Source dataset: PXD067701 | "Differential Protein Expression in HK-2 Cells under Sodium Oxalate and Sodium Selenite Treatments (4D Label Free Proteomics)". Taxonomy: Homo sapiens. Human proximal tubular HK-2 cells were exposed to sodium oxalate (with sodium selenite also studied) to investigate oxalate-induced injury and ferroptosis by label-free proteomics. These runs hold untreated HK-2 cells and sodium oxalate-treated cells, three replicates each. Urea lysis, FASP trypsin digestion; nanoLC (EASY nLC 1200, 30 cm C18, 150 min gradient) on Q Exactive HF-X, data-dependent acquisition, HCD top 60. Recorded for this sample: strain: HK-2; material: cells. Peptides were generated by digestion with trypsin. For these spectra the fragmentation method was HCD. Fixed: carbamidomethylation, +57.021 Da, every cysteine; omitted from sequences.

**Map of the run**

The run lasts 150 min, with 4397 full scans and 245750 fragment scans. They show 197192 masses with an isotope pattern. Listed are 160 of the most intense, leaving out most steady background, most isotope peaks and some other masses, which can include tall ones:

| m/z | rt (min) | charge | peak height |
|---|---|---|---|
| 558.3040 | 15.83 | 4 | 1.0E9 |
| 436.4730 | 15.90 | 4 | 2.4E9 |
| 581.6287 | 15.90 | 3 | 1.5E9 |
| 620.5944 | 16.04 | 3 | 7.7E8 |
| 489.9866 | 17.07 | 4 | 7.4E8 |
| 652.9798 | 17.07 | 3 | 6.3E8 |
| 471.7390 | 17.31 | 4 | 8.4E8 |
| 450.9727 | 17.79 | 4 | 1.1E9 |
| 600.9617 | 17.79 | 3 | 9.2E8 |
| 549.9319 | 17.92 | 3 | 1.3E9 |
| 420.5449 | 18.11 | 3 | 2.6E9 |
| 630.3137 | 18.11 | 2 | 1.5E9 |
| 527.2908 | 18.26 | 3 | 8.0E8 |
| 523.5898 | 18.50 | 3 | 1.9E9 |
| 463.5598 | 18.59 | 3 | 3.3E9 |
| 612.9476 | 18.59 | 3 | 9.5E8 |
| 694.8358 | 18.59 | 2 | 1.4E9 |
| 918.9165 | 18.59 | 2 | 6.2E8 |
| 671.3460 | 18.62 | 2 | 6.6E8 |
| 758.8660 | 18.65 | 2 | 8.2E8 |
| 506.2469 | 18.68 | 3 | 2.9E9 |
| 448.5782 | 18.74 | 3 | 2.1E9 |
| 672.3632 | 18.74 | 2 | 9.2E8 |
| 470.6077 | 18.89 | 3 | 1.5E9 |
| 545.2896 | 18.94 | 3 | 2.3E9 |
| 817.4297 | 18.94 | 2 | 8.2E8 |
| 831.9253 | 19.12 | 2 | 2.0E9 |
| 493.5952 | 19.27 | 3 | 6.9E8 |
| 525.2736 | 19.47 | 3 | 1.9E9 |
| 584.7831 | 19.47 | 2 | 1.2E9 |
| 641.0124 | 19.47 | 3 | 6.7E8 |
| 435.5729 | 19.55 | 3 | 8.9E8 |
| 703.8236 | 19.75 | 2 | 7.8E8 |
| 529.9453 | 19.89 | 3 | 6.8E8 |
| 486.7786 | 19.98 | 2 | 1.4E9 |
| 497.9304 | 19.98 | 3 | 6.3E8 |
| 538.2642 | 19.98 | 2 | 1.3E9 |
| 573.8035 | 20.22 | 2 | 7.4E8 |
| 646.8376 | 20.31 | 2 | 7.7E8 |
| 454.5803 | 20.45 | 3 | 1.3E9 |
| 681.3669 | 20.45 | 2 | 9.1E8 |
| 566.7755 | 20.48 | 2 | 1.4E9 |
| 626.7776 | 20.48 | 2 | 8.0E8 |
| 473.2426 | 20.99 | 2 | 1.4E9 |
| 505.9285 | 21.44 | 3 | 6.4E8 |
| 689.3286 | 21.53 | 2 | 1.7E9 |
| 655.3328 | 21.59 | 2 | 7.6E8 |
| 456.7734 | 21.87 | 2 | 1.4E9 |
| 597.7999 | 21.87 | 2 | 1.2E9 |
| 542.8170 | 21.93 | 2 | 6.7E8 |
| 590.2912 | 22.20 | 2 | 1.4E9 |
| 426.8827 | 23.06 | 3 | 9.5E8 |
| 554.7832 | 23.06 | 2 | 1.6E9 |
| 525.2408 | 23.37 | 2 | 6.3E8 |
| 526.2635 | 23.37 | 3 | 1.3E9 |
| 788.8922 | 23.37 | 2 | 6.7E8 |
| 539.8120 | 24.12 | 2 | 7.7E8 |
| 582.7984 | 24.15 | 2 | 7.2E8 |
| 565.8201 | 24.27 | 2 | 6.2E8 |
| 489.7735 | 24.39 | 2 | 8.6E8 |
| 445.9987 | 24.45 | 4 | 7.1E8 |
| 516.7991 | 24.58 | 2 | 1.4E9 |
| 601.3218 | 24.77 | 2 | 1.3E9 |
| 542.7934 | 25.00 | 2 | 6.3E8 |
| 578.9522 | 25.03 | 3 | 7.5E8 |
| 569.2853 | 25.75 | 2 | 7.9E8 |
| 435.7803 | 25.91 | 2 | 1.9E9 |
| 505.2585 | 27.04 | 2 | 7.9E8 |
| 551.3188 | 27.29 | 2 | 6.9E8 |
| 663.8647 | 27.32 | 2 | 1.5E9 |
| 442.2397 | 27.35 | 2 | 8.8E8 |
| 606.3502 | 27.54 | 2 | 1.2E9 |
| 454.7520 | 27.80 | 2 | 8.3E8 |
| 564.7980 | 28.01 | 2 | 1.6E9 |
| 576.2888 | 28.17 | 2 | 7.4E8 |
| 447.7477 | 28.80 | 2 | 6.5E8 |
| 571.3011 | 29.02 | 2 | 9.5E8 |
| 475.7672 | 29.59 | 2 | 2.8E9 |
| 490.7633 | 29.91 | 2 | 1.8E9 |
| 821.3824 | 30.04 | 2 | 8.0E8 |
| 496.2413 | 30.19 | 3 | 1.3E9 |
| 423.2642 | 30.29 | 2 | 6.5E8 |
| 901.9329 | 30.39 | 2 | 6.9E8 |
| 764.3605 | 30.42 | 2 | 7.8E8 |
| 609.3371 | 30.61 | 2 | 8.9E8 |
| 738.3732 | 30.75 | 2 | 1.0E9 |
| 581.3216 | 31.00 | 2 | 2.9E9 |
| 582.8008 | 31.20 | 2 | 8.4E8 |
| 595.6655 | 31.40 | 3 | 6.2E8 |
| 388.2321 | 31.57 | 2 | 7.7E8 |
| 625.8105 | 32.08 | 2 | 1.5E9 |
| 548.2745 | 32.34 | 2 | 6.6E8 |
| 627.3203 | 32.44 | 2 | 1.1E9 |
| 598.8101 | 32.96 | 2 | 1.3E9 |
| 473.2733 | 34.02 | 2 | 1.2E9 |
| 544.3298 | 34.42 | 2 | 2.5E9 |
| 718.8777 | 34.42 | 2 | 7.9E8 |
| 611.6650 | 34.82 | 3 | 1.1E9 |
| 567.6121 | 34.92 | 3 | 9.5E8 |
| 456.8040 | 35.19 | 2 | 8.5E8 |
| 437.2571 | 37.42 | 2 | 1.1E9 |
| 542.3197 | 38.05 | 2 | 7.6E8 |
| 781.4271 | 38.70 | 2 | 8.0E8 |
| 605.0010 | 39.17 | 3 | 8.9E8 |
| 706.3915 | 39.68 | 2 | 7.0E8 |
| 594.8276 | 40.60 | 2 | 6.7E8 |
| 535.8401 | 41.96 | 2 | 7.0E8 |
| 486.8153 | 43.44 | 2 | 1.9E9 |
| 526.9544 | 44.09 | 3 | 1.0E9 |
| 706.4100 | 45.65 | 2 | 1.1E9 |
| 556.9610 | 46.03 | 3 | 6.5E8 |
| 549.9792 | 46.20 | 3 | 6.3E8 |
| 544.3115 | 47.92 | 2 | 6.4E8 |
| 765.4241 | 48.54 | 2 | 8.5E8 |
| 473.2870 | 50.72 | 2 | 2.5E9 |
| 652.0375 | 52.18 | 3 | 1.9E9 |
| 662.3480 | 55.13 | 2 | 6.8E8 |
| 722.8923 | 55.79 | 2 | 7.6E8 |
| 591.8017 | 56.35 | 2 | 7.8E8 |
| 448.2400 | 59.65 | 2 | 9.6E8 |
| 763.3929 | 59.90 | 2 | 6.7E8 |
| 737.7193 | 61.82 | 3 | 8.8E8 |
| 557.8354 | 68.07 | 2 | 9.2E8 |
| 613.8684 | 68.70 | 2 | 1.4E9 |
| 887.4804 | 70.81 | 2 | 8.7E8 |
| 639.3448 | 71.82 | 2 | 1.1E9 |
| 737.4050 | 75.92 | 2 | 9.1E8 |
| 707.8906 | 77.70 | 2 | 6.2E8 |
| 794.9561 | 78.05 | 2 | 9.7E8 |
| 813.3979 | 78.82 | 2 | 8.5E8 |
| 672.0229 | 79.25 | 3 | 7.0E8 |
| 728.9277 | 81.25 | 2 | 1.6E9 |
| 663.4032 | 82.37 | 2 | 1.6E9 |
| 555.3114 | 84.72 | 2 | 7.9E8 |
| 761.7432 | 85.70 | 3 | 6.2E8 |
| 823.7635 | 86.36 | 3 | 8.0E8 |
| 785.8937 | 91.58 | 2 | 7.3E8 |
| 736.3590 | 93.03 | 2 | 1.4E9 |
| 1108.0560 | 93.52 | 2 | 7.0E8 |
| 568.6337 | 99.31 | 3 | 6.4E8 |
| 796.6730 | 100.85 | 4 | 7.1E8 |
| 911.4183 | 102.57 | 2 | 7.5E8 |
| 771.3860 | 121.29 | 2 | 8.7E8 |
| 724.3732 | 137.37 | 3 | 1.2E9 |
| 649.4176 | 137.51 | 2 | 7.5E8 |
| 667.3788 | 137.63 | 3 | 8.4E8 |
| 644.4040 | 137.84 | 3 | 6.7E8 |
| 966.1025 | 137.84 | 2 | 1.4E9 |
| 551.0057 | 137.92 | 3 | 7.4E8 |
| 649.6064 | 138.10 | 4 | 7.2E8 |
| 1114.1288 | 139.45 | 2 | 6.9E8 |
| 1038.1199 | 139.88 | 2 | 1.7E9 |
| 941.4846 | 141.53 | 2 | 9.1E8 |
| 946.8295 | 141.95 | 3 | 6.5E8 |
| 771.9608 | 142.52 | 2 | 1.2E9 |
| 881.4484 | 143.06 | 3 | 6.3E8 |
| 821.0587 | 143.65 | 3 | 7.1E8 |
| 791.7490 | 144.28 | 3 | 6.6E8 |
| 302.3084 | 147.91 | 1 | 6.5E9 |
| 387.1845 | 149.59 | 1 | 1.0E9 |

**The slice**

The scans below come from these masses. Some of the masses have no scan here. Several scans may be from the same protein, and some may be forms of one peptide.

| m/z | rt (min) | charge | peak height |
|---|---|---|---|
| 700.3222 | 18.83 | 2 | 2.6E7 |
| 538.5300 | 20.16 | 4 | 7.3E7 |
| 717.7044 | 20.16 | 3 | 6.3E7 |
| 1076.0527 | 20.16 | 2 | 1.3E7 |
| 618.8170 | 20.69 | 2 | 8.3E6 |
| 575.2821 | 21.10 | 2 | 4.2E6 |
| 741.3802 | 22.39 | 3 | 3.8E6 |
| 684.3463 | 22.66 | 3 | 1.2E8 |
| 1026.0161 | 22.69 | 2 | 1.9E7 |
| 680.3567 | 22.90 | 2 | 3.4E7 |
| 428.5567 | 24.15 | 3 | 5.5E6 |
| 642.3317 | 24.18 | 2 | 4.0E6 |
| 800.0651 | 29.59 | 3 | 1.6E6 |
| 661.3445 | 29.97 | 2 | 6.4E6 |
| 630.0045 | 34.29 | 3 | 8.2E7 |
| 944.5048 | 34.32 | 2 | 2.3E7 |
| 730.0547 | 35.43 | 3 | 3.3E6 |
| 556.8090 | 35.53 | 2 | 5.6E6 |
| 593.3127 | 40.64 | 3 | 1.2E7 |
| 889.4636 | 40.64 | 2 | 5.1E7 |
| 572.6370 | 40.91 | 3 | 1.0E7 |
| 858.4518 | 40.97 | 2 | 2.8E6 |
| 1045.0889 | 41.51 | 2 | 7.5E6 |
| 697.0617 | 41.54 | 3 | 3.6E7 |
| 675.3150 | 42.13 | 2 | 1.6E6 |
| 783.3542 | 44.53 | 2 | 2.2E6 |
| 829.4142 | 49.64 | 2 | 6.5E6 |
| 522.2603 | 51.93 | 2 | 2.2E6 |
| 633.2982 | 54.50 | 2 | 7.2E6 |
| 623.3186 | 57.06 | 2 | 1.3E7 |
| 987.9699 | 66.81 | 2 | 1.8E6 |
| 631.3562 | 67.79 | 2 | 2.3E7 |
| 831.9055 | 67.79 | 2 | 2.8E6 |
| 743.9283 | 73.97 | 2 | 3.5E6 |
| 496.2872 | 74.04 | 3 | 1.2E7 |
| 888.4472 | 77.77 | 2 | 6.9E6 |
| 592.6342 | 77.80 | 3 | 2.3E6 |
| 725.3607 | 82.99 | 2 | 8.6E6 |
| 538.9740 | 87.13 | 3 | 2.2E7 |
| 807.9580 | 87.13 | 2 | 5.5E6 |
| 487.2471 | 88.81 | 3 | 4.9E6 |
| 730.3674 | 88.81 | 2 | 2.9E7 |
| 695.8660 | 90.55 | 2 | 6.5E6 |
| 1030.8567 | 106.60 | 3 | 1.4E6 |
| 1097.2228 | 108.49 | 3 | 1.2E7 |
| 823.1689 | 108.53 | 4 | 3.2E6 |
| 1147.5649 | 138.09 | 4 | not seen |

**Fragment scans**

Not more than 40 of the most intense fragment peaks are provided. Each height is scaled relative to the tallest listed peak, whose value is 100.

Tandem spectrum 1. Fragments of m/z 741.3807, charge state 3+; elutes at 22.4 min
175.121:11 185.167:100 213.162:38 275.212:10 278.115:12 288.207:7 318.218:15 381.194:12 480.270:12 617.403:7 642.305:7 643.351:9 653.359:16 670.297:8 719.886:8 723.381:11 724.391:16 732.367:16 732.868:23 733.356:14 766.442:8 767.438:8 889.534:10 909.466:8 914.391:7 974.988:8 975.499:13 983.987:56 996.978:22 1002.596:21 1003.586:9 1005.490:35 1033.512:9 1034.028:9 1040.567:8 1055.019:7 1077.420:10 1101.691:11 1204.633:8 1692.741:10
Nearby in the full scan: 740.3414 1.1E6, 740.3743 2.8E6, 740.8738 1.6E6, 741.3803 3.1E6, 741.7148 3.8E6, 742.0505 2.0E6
Assigned peaks:
185.167: a2+
213.162: b2+
318.218: y2+
617.403: y5+
996.978: y18-NH3++
1005.490: y18++
1055.019: y19++
1692.741: b16+
Candidate peptides:
  IVSSSDVGHDEYSTQSLVK(carb)K	very weak
  IVSSSDVGHDEYSTQSLVKK(carb)	very weak

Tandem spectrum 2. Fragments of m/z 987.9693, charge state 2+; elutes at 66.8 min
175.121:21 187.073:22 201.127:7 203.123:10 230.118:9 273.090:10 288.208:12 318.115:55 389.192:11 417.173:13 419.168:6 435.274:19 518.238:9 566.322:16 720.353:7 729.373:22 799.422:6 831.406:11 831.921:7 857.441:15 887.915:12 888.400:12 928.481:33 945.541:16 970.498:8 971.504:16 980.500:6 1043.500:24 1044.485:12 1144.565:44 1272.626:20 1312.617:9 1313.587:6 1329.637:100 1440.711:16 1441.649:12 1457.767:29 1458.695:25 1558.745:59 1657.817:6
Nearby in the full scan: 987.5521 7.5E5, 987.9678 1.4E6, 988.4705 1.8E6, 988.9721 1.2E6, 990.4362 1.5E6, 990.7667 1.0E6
Assigned peaks:
175.121: y1+
187.073: b2+
201.127: internal VT
288.208: y2+
318.115: b3+
435.274: y3+
518.238: b5+
566.322: y4+
720.353: y12-H2O++
729.373: y5+
857.441: y6+
928.481: y7+
1043.500: y8+
1144.565: y9+
1272.626: y10+
1312.617: y11-NH3+
1329.637: y11+
1558.745: y13+
1657.817: y14+
Candidate peptides:
  GEMVTQGQTDAQYMFLR	very strong

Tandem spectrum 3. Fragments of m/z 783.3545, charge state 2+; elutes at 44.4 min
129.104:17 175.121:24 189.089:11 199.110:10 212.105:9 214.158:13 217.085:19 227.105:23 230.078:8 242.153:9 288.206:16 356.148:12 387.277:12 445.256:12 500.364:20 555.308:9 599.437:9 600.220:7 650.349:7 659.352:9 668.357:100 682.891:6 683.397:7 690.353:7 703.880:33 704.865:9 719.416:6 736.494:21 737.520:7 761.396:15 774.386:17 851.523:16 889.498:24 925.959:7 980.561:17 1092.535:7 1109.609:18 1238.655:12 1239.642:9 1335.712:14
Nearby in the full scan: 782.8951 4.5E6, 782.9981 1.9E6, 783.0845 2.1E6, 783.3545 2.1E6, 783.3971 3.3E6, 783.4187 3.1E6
Assigned peaks:
129.104: y1-H2O+
189.089: a2+
217.085: b2+
690.353: y5+
Candidate peptides:
  SEADACELWIDEK	weak

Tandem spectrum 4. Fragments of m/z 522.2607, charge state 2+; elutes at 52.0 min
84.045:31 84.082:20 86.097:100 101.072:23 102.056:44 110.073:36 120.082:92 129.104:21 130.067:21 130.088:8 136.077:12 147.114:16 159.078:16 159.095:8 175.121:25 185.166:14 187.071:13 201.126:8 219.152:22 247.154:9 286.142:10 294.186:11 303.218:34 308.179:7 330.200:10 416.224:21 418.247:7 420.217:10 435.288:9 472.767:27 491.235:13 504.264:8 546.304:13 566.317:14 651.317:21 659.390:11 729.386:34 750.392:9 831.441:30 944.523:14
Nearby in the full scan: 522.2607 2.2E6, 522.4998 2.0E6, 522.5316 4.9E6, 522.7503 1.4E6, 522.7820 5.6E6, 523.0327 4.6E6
Compared with scan 2, this peptide measures about 931.42 Da lighter. The peaks in common include scan 2's y1+, y4+ and y5+.
Assigned peaks:
84.045: Imm-Q-NH3
86.097: Imm-L/I
101.072: Imm-Q
120.082: Imm-F
136.077: Imm-Y
159.078: a2+
175.121: y1+
187.071: b2+
418.247: y3-NH3+
566.317: y4+
729.386: y5+
Candidate peptides:
  DAQYMFLR	moderate

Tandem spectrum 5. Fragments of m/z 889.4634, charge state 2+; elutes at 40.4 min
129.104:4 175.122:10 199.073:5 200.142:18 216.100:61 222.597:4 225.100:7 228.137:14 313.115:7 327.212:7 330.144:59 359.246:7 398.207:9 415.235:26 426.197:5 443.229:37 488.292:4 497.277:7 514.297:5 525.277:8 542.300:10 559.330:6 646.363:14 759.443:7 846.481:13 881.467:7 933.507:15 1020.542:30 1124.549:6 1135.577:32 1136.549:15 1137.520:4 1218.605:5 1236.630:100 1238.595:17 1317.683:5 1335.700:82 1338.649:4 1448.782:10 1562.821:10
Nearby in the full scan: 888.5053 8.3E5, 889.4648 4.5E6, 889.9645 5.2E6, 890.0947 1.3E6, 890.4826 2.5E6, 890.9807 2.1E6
Assigned peaks:
175.122: y1+
199.073: b2-NH3+
200.142: internal NI-CO
216.100: b2+
228.137: internal NI
313.115: b3-NH3+
330.144: b3+
359.246: y3+
415.235: y8-NH3++
426.197: b4-NH3+
443.229: b4+
488.292: y4+
525.277: b5-NH3+
542.300: b5+
559.330: y5+
646.363: y6+
759.443: y7+
846.481: y8+
933.507: y9+
1020.542: y10+
1135.577: y11+
1218.605: y12-H2O+
1236.630: y12+
1317.683: y13-H2O+
1335.700: y13+
1448.782: y14+
1562.821: y15+
Candidate peptides:
  SQNIVTDSSSLSAEAIR	very strong

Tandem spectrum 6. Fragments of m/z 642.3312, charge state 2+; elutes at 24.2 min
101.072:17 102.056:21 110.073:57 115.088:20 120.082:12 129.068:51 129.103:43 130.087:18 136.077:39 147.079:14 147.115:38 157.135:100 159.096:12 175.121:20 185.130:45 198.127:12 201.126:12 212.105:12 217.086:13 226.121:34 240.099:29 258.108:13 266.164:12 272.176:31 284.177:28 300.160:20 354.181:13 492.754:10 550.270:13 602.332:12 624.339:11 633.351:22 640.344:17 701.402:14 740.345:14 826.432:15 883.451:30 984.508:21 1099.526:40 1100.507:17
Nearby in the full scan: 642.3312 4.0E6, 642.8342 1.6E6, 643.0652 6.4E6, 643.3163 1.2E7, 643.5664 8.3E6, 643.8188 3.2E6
Assigned peaks:
102.056: Imm-E
110.073: Imm-H
129.103: y1-H2O+
130.087: y1-NH3+
147.115: y1+
157.135: a2+
159.096: Imm-W
185.130: b2+
217.086: internal DT
266.164: y2-H2O+
284.177: y2+
300.160: b3+
492.754: y8++
550.270: y9++
640.344: y5+
740.345: b7-H2O+
826.432: y6+
883.451: y7+
984.508: y8+
1099.526: y9+
Candidate peptides:
  ALDTGWNELHK	very strong

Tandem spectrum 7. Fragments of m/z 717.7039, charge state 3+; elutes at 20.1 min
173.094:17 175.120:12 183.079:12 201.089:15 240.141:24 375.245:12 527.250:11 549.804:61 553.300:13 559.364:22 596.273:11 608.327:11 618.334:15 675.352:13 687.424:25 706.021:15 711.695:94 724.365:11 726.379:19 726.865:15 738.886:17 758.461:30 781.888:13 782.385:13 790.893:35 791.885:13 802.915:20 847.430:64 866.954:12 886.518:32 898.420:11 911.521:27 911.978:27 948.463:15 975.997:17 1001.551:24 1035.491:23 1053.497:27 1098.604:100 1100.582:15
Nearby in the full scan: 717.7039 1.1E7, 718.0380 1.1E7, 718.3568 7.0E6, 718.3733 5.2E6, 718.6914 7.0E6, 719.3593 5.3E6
Assigned peaks:
173.094: a2+
175.120: y1+
183.079: b2-H2O+
201.089: b2+
375.245: y3+
527.250: b9++
549.804: y10++
553.300: b5-H2O+
559.364: y5+
618.334: y11++
687.424: y6+
711.695: p-H2O+++
726.379: y13++
758.461: y7+
781.888: y14-H2O++
782.385: y14-NH3++
790.893: y14++
847.430: y15++
886.518: y8+
898.420: b8-H2O+
975.997: y17++
1001.551: y9+
1035.491: b9-H2O+
1053.497: b9+
1098.604: y10+
Candidate peptides:
  EAEKLESEHPDQAQAILSR	very strong

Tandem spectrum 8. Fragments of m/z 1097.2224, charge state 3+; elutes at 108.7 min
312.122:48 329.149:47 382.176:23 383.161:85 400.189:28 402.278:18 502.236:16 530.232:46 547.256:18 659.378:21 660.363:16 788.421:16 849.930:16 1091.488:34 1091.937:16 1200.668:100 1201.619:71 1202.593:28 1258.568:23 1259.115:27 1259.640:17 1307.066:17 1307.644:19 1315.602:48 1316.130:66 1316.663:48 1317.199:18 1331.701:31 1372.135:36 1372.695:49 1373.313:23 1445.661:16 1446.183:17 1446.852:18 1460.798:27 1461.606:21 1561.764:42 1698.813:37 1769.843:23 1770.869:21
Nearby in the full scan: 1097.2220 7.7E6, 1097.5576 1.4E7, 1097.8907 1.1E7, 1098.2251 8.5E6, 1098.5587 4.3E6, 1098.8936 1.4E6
Assigned peaks:
312.122: b3-NH3+
329.149: b3+
382.176: b4-H2O+
383.161: b4-NH3+
400.189: b4+
402.278: y4+
530.232: b5-NH3+
547.256: b5+
659.378: y7+
788.421: y8+
849.930: y16++
1200.668: y12+
1201.619: y22++
1307.644: b23-NH3++
1316.130: b23++
1331.701: y13+
1561.764: y15+
1698.813: y16+
1769.843: y17+
Candidate peptides:
  QAEAFLNNQEYVLAHTEMPTTLEGAEAAIK	strong

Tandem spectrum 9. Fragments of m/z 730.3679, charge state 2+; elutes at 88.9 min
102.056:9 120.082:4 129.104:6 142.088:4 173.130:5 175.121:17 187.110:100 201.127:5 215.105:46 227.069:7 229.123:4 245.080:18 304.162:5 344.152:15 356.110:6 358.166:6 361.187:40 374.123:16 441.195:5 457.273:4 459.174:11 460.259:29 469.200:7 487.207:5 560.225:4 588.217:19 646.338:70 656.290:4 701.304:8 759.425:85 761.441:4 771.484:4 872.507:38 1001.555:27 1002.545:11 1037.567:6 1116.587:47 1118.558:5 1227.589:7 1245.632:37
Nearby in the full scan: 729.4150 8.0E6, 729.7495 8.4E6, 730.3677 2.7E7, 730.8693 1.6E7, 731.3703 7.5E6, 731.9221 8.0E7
Assigned peaks:
102.056: Imm-E
175.121: y1+
187.110: a2+
201.127: internal VE-CO
215.105: b2+
227.069: internal ED-H2O
229.123: internal VE
245.080: internal ED
304.162: y2+
344.152: y3-NH3+
356.110: internal EDE-H2O
358.166: internal DEI
361.187: y3+
374.123: internal EDE
459.174: b4+
460.259: y4+
487.207: internal EDEI
560.225: a5+
588.217: b5+
646.338: y5+
701.304: b6+
759.425: y6+
872.507: y7+
1001.555: y8+
1116.587: y9+
1227.589: y10-H2O+
1245.632: y10+
Candidate peptides:
  DVEDEILWVGER	very strong

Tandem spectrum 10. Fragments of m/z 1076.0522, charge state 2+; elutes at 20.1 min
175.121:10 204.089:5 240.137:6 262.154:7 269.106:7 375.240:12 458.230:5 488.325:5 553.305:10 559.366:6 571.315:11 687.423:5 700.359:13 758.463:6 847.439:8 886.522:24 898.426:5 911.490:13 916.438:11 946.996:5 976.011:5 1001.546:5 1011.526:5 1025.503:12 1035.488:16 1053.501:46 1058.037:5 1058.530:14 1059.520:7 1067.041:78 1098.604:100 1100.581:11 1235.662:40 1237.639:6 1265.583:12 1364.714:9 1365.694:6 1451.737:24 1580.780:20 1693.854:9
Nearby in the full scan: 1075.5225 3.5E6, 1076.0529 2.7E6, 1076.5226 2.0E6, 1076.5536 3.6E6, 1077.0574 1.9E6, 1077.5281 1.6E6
Same neutral mass as scan 7, at another charge and at about the same time. Shared peaks include scan 7's y5+, y6+, y7+, y8+, y9+, y10+, y15++ and y17++.
Assigned peaks:
175.121: y1+
262.154: y2+
375.240: y3+
458.230: b4+
488.325: y4+
553.305: b5-H2O+
559.366: y5+
571.315: b5+
687.423: y6+
700.359: b6+
758.463: y7+
847.439: y15++
886.522: y8+
898.426: b8-H2O+
911.490: y16++
916.438: b8+
976.011: y17++
1001.546: y9+
1011.526: y18++
1025.503: a9+
1035.488: b9-H2O+
1053.501: b9+
1067.041: p-H2O++
1098.604: y10+
1235.662: y11+
1265.583: b11+
1364.714: y12+
1451.737: y13+
1580.780: y14+
1693.854: y15+
Candidate peptides:
  EAEKLESEHPDQAQAILSR	very strong

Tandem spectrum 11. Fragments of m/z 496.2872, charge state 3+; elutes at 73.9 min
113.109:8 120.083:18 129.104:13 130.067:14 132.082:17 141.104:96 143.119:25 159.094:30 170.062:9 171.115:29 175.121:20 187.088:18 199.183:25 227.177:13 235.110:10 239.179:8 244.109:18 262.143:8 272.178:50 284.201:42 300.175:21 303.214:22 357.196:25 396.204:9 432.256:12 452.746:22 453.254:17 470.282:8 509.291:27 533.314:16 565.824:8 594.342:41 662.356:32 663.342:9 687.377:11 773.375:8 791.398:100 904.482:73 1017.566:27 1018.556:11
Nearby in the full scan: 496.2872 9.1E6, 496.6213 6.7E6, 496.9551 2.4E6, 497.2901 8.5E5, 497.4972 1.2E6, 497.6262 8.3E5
Assigned peaks:
143.119: internal GL-CO
159.094: Imm-W
171.115: internal GL
175.121: y1+
199.183: internal LL-CO
227.177: internal LL
244.109: internal WG
272.178: a2+
284.201: internal GLL
300.175: b2+
303.214: y2+
357.196: b3+
396.204: y6++
432.256: y3+
452.746: y7++
470.282: b4+
509.291: y8++
533.314: y4+
565.824: y9++
594.342: y10++
662.356: y5+
687.377: y11++
773.375: y6-H2O+
791.398: y6+
904.482: y7+
1017.566: y8+
Candidate peptides:
  LWGLLIEETEKR	very strong

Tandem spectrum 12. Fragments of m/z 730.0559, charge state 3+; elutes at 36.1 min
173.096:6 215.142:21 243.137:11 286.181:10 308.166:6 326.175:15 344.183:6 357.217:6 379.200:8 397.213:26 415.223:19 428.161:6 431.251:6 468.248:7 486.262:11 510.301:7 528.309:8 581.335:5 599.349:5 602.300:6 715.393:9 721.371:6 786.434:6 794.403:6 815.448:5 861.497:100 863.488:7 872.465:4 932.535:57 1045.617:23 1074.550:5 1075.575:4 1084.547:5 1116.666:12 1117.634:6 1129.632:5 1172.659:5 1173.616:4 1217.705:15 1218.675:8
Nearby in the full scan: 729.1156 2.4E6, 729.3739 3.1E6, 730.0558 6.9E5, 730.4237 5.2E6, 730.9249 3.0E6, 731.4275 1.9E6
Assigned peaks:
428.161: b4-H2O+
528.309: y4-H2O+
715.393: y12++
815.448: y14++
1075.575: y9+
Candidate peptides:
  EGMQLISEKPETEAVVKEK(carb)	very weak
  EGMQLISEKPETEAVVK(carb)EK	very weak

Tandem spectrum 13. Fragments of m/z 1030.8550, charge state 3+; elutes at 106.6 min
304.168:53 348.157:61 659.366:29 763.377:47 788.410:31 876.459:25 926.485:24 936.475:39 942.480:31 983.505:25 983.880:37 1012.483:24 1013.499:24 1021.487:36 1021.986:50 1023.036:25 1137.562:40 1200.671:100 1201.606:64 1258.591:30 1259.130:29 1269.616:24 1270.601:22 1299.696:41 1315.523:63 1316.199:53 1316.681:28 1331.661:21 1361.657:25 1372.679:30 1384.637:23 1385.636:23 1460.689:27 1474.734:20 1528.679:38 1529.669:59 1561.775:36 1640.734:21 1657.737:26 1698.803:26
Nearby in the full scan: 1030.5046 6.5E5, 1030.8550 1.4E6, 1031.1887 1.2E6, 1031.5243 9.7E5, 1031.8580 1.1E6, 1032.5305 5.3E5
Against scan 8, the neutral mass is about 199.10 Da lighter. Recurring here: that scan's y7+, y8+, y12+, y15+, y16+ and y22++. Moved by the same mass: scan 8's b5+ to 348.157 (b3+ here).
Assigned peaks:
348.157: b3+
659.366: y7+
788.410: y8+
1137.562: y21++
1200.671: y12+
1201.606: y22++
1561.775: y15+
1698.803: y16+
Candidate peptides:
  EAFLNNQEYVLAHTEMPTTLEGAEAAIK	strong

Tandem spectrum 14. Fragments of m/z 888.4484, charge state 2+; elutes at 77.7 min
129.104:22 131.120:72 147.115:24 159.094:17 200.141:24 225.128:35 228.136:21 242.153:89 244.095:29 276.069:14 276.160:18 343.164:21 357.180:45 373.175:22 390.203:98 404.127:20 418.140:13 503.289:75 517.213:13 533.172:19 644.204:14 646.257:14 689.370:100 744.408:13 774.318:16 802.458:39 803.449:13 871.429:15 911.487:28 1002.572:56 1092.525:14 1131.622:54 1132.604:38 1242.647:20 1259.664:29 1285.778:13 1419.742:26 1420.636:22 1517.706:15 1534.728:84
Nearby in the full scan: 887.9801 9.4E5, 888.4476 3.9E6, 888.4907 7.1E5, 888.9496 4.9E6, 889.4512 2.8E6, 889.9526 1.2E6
Assigned peaks:
129.104: y1-H2O+
147.115: y1+
159.094: Imm-W
200.141: internal IN-CO
225.128: b2-NH3+
228.136: internal IN
242.153: b2+
244.095: internal QD
276.069: internal DC
276.160: y2+
357.180: b3+
373.175: y3-NH3+
390.203: y3+
404.127: internal QDC
503.289: y4+
517.213: b4+
533.172: internal DCQE
689.370: y5+
774.318: b6+
802.458: y6+
1002.572: y8+
1131.622: y9+
1242.647: y10-NH3+
1259.664: y10+
1517.706: y12-NH3+
1534.728: y12+
Candidate peptides:
  LQDCQELSLWINEK	very strong

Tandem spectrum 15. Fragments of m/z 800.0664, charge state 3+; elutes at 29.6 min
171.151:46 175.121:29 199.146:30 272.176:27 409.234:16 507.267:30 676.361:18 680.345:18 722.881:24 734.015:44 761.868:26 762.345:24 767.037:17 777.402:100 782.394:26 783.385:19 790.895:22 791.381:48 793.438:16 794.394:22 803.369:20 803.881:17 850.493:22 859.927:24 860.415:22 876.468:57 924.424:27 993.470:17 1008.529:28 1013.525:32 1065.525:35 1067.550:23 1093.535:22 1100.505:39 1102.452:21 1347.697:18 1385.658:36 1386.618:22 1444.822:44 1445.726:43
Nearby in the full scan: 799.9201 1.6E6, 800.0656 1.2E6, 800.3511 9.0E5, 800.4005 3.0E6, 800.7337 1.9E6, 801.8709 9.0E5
Assigned peaks:
171.151: a2+
175.121: y1+
199.146: b2+
507.267: y8++
676.361: y5+
680.345: b7+
734.015: y19+++
761.868: b14++
767.037: y20+++
777.402: y6+
793.438: b8+
794.394: p-NH3+++
803.369: y13++
859.927: y14++
876.468: y7+
924.424: y15++
1013.525: y8+
1093.535: b11+
1100.505: y19++
1385.658: b13+
Candidate peptides:
  VVAGSHELGQDYEHVTMLQER	strong

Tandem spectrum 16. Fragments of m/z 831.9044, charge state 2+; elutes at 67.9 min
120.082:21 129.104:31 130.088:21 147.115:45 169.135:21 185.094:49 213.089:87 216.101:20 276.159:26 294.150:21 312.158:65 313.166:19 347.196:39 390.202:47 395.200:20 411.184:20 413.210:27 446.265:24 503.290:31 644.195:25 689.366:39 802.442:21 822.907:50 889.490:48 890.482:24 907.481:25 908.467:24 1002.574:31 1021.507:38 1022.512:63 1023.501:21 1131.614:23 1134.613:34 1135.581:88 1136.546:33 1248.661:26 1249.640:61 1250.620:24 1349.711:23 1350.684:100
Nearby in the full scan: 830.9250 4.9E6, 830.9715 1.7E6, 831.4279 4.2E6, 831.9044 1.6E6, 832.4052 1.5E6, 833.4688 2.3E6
Compared with scan 14, this peptide measures about 113.09 Da lighter. Shared peaks include scan 14's y1+, y2+, y3+, y4+, y5+, y8+ and y9+.
Assigned peaks:
129.104: y1-H2O+
130.088: y1-NH3+
147.115: y1+
216.101: a2+
276.159: y2+
390.202: y3+
503.290: y4+
689.366: y5+
822.907: p-H2O++
889.490: y7+
1002.574: y8+
1131.614: y9+
Candidate peptides:
  QDCQELSLWINEK	very strong

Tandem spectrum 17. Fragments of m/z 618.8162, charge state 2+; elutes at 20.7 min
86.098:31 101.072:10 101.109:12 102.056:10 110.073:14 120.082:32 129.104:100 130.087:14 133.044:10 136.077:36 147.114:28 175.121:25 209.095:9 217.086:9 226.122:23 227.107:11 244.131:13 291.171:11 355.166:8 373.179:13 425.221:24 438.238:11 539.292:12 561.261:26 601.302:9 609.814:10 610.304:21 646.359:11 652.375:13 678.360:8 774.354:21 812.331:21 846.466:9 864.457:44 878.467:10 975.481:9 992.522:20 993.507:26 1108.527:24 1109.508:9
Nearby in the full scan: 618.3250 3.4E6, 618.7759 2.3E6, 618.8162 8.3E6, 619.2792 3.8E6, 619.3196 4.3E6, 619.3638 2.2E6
Compared with scan 5, the neutral mass is about 541.29 Da lighter. Shared peaks include scan 5's y1+, y6+ and y8+.
Assigned peaks:
86.098: Imm-L/I
102.056: Imm-E
175.121: y1+
217.086: b2+
609.814: p-H2O++
610.304: p-NH3++
646.359: y6+
846.466: y8+
Candidate peptides:
  TDSSSLSAEAIR	moderate
  KDTM(ox)IEQLDK	very weak

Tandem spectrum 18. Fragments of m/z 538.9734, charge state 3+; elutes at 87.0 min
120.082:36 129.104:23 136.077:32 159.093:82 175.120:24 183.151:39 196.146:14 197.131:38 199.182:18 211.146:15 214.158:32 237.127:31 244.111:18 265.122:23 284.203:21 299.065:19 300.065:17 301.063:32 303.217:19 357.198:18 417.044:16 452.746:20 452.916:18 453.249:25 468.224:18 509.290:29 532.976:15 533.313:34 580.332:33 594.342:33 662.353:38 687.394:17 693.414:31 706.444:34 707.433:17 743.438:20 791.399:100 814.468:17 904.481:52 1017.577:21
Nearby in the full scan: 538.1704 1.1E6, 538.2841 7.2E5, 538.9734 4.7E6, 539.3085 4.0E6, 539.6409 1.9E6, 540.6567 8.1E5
Against scan 11, this peptide measures about 128.06 Da heavier. Shared peaks include that scan's y4+, y5+, y6+, y7+, y7++, y8+, y8++ and y10++.
Assigned peaks:
159.093: Imm-W
175.120: y1+
214.158: a2+
244.111: internal WG
284.203: internal GLL
303.217: y2+
357.198: internal LWG
452.746: y7++
468.224: b4-NH3+
509.290: y8++
532.976: p-H2O+++
533.313: y4+
580.332: b5-H2O+
594.342: y10++
662.353: y5+
687.394: y11++
693.414: b6-H2O+
791.399: y6+
904.481: y7+
1017.577: y8+
Candidate peptides:
  QLWGLLIEETEKR	very strong

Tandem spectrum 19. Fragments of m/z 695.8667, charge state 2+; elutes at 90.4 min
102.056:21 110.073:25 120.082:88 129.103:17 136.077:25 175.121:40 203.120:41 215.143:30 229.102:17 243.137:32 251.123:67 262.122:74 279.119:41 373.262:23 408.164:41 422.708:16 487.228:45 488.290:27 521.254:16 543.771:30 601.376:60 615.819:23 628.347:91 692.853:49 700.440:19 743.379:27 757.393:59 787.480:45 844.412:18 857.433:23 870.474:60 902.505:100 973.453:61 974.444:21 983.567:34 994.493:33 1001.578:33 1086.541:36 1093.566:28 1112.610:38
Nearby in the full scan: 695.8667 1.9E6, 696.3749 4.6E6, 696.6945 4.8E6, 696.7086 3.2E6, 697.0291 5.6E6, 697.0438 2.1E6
Assigned peaks:
102.056: Imm-E
120.082: Imm-F
175.121: y1+
251.123: a2+
279.119: b2+
408.164: b3+
521.254: b4+
628.347: y5+
757.393: y6+
870.474: y7+
983.567: y8+
1112.610: y9+
Candidate peptides:
  FMELLEPLNER	very strong

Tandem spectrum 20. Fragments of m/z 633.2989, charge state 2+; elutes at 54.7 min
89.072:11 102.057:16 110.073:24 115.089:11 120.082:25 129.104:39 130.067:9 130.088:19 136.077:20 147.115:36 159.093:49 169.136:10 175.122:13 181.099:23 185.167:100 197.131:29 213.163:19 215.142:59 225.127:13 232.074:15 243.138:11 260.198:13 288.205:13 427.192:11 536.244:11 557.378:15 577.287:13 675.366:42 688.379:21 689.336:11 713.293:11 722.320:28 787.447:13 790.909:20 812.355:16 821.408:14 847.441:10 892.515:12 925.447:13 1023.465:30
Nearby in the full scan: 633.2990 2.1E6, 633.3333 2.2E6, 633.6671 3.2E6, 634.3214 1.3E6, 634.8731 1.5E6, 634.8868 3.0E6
Assigned peaks:
102.057: a1+
129.104: y1-H2O+
130.088: y1-NH3+
147.115: y1+
159.093: Imm-W
215.142: a2+
225.127: b2-H2O+
243.138: b2+
427.192: b4-H2O+
536.244: y4+
722.320: y5+
821.408: y6+
1023.465: y8+
Candidate peptides:
  EISDVWEEMK	strong

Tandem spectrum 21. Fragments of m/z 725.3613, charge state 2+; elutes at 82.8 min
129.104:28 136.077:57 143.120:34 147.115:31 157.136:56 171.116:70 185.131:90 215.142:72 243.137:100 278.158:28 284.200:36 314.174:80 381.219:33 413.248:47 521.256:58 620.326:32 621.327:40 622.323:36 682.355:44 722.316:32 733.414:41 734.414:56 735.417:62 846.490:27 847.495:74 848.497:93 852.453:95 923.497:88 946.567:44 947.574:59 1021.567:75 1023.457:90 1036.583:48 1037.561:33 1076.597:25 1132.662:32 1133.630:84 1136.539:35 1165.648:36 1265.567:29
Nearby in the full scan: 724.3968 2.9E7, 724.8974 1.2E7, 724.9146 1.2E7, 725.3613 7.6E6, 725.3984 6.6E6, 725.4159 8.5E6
Relative to scan 20, the neutral mass is about 184.12 Da heavier. Recurring here: scan 20's y1+, y5+ and y8+.
Assigned peaks:
129.104: y1-H2O+
147.115: y1+
157.136: a2+
185.131: b2+
278.158: y2+
314.174: b3+
722.316: y5+
1023.457: y8+
1136.539: y9+
1265.567: y10+
Candidate peptides:
  LAEISDVWEEMK	very strong
Likely co-fragmented peptide: SDIGEVILVGGMTR/2 at m/z 723.89, with y5+ 521.256, y6+ 620.326, y7+ 733.414, y8+ 846.490

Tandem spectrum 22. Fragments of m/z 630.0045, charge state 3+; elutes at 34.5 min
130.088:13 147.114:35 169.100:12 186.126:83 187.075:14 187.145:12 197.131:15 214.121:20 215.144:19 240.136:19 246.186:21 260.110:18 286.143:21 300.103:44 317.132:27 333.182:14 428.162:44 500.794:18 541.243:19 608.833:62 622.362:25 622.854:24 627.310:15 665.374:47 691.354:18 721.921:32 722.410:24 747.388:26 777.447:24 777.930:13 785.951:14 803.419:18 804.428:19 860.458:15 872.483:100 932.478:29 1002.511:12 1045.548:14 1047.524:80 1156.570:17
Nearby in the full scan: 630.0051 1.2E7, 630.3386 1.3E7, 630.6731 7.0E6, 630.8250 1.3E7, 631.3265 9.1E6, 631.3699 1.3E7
Assigned peaks:
130.088: y1-NH3+
147.114: y1+
187.075: b2+
246.186: y2+
260.110: internal MQ
300.103: b3-H2O+
317.132: internal GMQ
428.162: b4-H2O+
500.794: y9++
541.243: b5-H2O+
608.833: y11++
627.310: internal PETEAV
665.374: y12++
721.921: y13++
777.447: y14-NH3++
785.951: y14++
872.483: y8+
Candidate peptides:
  EGMQLISEKPETEAVVK	very strong

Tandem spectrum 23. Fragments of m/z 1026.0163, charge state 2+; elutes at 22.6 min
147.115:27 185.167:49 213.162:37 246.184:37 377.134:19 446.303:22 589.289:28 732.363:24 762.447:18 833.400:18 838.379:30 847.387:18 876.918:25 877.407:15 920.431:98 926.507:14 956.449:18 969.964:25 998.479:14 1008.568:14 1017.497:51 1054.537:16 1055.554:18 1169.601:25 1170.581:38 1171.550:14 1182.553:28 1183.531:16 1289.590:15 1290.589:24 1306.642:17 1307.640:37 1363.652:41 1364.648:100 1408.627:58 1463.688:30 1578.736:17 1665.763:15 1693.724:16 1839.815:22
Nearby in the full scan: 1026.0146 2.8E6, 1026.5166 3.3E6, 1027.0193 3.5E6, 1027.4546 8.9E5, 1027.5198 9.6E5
Assigned peaks:
147.115: y1+
185.167: a2+
213.162: b2+
246.184: y2+
377.134: internal SSSD
446.303: y4+
589.289: b6+
762.447: y7+
1017.497: p-NH3++
1289.590: b12+
1306.642: y11+
1363.652: y12+
Candidate peptides:
  IVSSSDVGHDEYSTQSLVK	very strong

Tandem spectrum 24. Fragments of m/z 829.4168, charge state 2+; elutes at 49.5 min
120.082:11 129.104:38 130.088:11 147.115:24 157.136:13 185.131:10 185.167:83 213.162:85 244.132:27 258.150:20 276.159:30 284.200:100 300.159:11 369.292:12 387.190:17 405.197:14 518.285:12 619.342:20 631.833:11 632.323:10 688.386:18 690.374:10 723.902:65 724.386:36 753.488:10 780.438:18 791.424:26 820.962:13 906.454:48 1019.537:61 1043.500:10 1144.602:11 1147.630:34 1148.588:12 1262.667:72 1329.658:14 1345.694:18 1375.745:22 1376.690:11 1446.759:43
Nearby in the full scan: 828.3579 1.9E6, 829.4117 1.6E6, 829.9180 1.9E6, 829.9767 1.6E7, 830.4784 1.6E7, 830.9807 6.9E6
Assigned peaks:
120.082: Imm-F
1043.500: y8+
Candidate peptides:
  VTQGQTDAQYMFLR	weak
  RSM(ox)RWSNLFTSEK	very weak

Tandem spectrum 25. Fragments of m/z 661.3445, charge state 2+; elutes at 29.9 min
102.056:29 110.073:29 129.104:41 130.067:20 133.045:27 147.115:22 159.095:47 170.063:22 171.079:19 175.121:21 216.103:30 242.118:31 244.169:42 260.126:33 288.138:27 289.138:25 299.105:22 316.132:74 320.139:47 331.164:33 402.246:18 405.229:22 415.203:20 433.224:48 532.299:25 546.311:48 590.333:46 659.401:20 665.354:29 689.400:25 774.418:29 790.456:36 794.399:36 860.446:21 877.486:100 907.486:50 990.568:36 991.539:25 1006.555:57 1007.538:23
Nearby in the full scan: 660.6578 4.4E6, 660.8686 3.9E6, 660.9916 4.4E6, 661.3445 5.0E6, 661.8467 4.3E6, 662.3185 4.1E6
Assigned peaks:
102.056: Imm-E
129.104: y1-H2O+
147.115: y1+
159.095: a1+
288.138: a2+
316.132: b2+
331.164: internal TTQ
415.203: b3+
665.354: y6+
794.399: y7+
907.486: y8+
1006.555: y9+
Candidate peptides:
  WEVLESTTQTK	very strong

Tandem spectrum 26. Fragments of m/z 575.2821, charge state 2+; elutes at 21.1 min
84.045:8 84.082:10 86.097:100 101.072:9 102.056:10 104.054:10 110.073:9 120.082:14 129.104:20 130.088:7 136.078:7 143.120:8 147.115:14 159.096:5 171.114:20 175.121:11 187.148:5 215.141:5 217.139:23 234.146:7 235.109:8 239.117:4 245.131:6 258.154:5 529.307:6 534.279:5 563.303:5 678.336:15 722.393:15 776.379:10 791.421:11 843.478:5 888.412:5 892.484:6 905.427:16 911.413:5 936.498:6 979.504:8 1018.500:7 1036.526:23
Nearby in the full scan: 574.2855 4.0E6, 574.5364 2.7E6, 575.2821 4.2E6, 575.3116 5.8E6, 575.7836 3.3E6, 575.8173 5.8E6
Assigned peaks:
84.045: Imm-E-H2O
86.097: Imm-L/I
101.072: Imm-Q
102.056: Imm-E
104.054: Imm-M
175.121: y1+
217.139: a2+
245.131: b2+
534.279: y4+
776.379: y6+
888.412: y7-NH3+
905.427: y7+
1018.500: y8+
Candidate peptides:
  MLENQMEVR	strong

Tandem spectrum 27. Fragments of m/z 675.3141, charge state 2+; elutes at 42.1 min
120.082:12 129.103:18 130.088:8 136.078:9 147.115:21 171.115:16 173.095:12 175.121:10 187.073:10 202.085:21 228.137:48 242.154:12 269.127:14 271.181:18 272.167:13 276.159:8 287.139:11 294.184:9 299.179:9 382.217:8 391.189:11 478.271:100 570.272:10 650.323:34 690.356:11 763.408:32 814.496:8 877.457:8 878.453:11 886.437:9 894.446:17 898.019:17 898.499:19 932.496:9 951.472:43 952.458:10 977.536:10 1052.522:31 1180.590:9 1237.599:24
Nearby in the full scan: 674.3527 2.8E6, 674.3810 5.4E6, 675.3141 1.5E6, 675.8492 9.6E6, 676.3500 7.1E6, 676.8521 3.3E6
Assigned peaks:
129.103: y1-H2O+
130.088: y1-NH3+
147.115: y1+
187.073: b2+
276.159: y2+
391.189: y3+
690.356: y5+
932.496: y7+
Candidate peptides:
  ADACELWIDEK	strong

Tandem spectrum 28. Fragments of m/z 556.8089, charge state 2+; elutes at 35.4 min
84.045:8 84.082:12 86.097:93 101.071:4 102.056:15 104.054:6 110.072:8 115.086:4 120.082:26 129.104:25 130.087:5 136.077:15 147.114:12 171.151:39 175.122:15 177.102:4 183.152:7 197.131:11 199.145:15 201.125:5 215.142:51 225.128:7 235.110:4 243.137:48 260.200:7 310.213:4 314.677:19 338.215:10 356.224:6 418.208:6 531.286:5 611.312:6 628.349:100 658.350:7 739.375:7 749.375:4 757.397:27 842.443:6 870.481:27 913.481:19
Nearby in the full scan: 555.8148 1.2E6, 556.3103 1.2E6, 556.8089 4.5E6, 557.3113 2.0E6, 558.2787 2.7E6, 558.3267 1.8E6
Relative to scan 19, this peptide measures about 278.12 Da lighter. The peaks in common include that scan's y1+, y5+, y6+ and y7+. Shifted by that mass: that scan's b4+ to 243.137 (b2+ here).
Assigned peaks:
84.045: Imm-E-H2O
86.097: Imm-L/I
102.056: a1+
175.122: y1+
215.142: a2+
225.128: b2-H2O+
243.137: b2+
314.677: y5++
338.215: b3-H2O+
356.224: b3+
418.208: y3+
531.286: y4+
611.312: y5-NH3+
628.349: y5+
739.375: y6-H2O+
757.397: y6+
870.481: y7+
Candidate peptides:
  ELLEPLNER	very strong

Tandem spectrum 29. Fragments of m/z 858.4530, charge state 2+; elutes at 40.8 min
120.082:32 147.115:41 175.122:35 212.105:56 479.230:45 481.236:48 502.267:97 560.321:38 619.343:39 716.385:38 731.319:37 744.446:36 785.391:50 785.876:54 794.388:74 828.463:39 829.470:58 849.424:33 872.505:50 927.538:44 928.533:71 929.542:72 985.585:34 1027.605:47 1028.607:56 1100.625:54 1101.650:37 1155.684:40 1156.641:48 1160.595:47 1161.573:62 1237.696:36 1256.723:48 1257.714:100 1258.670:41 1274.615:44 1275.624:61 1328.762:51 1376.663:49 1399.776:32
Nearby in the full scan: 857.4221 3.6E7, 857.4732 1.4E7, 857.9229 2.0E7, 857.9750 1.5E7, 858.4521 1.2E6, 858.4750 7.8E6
Assigned peaks:
120.082: Imm-F
175.122: y1+
560.321: y5+
619.343: y11++
731.319: b6+
744.446: y7+
872.505: y8+
985.585: y9+
1100.625: y10+
1237.696: y11+
Candidate peptides:
  TTFEHDIQALGTQVR	very strong

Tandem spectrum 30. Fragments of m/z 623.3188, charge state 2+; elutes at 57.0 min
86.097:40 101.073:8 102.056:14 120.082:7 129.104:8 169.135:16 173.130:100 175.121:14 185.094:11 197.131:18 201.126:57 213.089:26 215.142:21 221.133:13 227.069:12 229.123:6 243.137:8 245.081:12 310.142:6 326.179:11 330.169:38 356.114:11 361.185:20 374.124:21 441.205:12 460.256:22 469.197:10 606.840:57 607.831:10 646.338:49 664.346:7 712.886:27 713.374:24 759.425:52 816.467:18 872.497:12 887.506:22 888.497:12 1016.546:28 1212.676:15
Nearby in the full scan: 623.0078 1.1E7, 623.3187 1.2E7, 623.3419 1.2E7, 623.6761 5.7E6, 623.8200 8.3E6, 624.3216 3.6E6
Against scan 9, this peptide measures about 214.10 Da lighter. Shared peaks include that scan's y1+, y3+, y4+, y5+ and y6+. Shifted by that mass: that scan's b4+ to 245.081 (b2+ here), b5+ to 374.124 (b3+ here).
Assigned peaks:
86.097: Imm-L/I
102.056: a1+
175.121: y1+
227.069: b2-H2O+
245.081: b2+
356.114: b3-H2O+
361.185: y3+
374.124: b3+
460.256: y4+
469.197: b4-H2O+
646.338: y5+
759.425: y6+
Candidate peptides:
  EDEILWVGER	very strong

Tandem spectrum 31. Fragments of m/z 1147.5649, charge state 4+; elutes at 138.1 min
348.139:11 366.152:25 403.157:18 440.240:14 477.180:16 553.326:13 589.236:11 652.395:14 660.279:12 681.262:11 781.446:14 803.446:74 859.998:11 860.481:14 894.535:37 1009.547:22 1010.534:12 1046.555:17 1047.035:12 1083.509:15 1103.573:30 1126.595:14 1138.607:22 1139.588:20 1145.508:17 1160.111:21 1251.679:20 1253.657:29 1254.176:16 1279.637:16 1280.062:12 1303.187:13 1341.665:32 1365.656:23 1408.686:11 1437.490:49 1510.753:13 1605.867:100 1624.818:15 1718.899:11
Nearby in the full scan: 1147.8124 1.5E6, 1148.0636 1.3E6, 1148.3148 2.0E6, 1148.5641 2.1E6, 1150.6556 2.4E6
Assigned peaks:
348.139: b3-H2O+
366.152: b3+
440.240: y3+
477.180: b4-H2O+
553.326: y4+
652.395: y5+
681.262: b6+
781.446: y6+
803.446: y13++
859.998: y14++
894.535: y7+
1009.547: y8+
1046.555: y17++
1103.573: y18++
1138.607: y9+
1160.111: y19++
1251.679: y10+
1605.867: y13+
Candidate peptides:
  MFSEADACELWIDEKEQWLNNMQIPEKLEDLEVIQHR	strong

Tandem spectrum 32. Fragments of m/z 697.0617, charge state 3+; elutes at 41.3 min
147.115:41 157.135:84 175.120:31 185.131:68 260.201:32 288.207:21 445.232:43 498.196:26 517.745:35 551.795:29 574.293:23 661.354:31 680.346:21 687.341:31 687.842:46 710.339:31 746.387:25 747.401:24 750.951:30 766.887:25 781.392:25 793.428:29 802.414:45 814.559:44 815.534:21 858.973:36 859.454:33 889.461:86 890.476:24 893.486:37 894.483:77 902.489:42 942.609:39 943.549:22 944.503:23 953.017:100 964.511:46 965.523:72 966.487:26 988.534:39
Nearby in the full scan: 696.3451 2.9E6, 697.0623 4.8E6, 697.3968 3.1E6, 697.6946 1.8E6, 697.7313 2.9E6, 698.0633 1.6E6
Assigned peaks:
147.115: y1+
157.135: a2+
185.131: b2+
260.201: y2+
517.745: b10++
574.293: b11++
750.951: y13++
802.414: b15++
814.559: y7+
858.973: y15++
893.486: y16-H2O++
902.489: y16++
942.609: y8+
944.503: y17-NH3++
953.017: y17++
988.534: y18++
Candidate peptides:
  LATSTDHGHNLQTVQLLIK	very strong

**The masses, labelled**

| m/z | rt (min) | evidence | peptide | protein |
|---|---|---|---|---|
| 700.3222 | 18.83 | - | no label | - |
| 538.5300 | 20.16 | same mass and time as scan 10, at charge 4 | EAEKLESEHPDQAQAILSR | SPTBN1 |
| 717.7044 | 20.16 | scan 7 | EAEKLESEHPDQAQAILSR | SPTBN1 |
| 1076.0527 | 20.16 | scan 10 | EAEKLESEHPDQAQAILSR | SPTBN1 |
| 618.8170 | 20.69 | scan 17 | TDSSSLSAEAIR (uncertain) | SPTBN1, if the peptide is right |
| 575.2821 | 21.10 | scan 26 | MLENQMEVR | SPTBN1 |
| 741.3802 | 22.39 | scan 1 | IVSSSDVGHDEYSTQSLVK(carb)K (only a guess) | SPTBN1, if the peptide is right |
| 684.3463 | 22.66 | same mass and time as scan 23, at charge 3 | IVSSSDVGHDEYSTQSLVK | SPTBN1 |
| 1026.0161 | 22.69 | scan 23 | IVSSSDVGHDEYSTQSLVK | SPTBN1 |
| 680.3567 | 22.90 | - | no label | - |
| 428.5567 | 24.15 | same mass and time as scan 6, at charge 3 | ALDTGWNELHK | SPTBN1 |
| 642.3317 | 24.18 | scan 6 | ALDTGWNELHK | SPTBN1 |
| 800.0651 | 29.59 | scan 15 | VVAGSHELGQDYEHVTMLQER | SPTBN1 |
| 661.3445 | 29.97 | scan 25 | WEVLESTTQTK | SPTBN1 |
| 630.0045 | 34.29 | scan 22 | EGMQLISEKPETEAVVK | SPTBN1 |
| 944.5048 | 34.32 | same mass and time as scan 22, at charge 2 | EGMQLISEKPETEAVVK | SPTBN1 |
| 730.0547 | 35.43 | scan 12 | EGMQLISEKPETEAVVKEK(carb) (only a guess) | SPTBN1, if the peptide is right |
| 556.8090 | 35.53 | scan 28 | ELLEPLNER | SPTBN1 |
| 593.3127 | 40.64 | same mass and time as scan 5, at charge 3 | SQNIVTDSSSLSAEAIR | SPTBN1 |
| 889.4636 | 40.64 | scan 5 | SQNIVTDSSSLSAEAIR | SPTBN1 |
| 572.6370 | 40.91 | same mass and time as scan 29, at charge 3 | TTFEHDIQALGTQVR | SPTBN1 |
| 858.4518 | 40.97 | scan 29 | TTFEHDIQALGTQVR | SPTBN1 |
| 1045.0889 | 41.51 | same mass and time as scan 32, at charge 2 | LATSTDHGHNLQTVQLLIK | SPTBN1 |
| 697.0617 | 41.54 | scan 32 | LATSTDHGHNLQTVQLLIK | SPTBN1 |
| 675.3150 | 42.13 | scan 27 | ADACELWIDEK | SPTBN1 |
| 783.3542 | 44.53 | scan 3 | SEADACELWIDEK (uncertain) | SPTBN1, if the peptide is right |
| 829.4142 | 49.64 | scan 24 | VTQGQTDAQYMFLR (uncertain) | SPTBN1, if the peptide is right |
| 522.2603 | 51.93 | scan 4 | DAQYMFLR (uncertain) | SPTBN1, if the peptide is right |
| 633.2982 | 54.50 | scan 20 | EISDVWEEMK | SPTBN1 |
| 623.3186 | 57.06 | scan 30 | EDEILWVGER | SPTBN1 |
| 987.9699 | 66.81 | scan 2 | GEMVTQGQTDAQYMFLR | SPTBN1 |
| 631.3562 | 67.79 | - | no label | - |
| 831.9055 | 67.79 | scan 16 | QDCQELSLWINEK | SPTBN1 |
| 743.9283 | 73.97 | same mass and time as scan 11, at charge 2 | LWGLLIEETEKR | SPTBN1 |
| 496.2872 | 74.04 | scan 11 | LWGLLIEETEKR | SPTBN1 |
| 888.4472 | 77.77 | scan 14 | LQDCQELSLWINEK | SPTBN1 |
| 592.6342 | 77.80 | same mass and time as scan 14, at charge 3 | LQDCQELSLWINEK | SPTBN1 |
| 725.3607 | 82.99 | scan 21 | LAEISDVWEEMK | SPTBN1 |
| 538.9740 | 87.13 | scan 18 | QLWGLLIEETEKR | SPTBN1 |
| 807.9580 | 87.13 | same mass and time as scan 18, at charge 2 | QLWGLLIEETEKR | SPTBN1 |
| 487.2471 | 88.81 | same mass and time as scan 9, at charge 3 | DVEDEILWVGER | SPTBN1 |
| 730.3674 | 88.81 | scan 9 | DVEDEILWVGER | SPTBN1 |
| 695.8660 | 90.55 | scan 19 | FMELLEPLNER | SPTBN1 |
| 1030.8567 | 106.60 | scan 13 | EAFLNNQEYVLAHTEMPTTLEGAEAAIK | SPTBN1 |
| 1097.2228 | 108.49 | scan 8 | QAEAFLNNQEYVLAHTEMPTTLEGAEAAIK | SPTBN1 |
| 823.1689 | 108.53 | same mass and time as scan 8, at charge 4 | QAEAFLNNQEYVLAHTEMPTTLEGAEAAIK | SPTBN1 |
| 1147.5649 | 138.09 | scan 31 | MFSEADACELWIDEKEQWLNNMQIPEKLEDLEVIQHR | SPTBN1 |

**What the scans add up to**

- Scans 2, 5, 6, 7, 8, 9, 10, 11, 13, 14, 15, 16, 18, 19, 20, 21, 22, 23, 25, 26, 27, 28, 29, 30, 31 and 32: 25 peptides of Spectrin beta chain, non-erythrocytic 1 (SPTBN1, Q01082). These scans cover residues 766-784, 854-890, 1018-1048, 1125-1141, 1146-1156, 1180-1209, 1281-1294, 1336-1352, 1362-1372, 1424-1432, 1467-1477, 1493-1504, 1507-1525, 1548-1564, 1572-1584, 1719-1739 and 1847-1861 of its 2364 residues. Scans 1, 3, 4, 12, 17 and 24 may belong here too.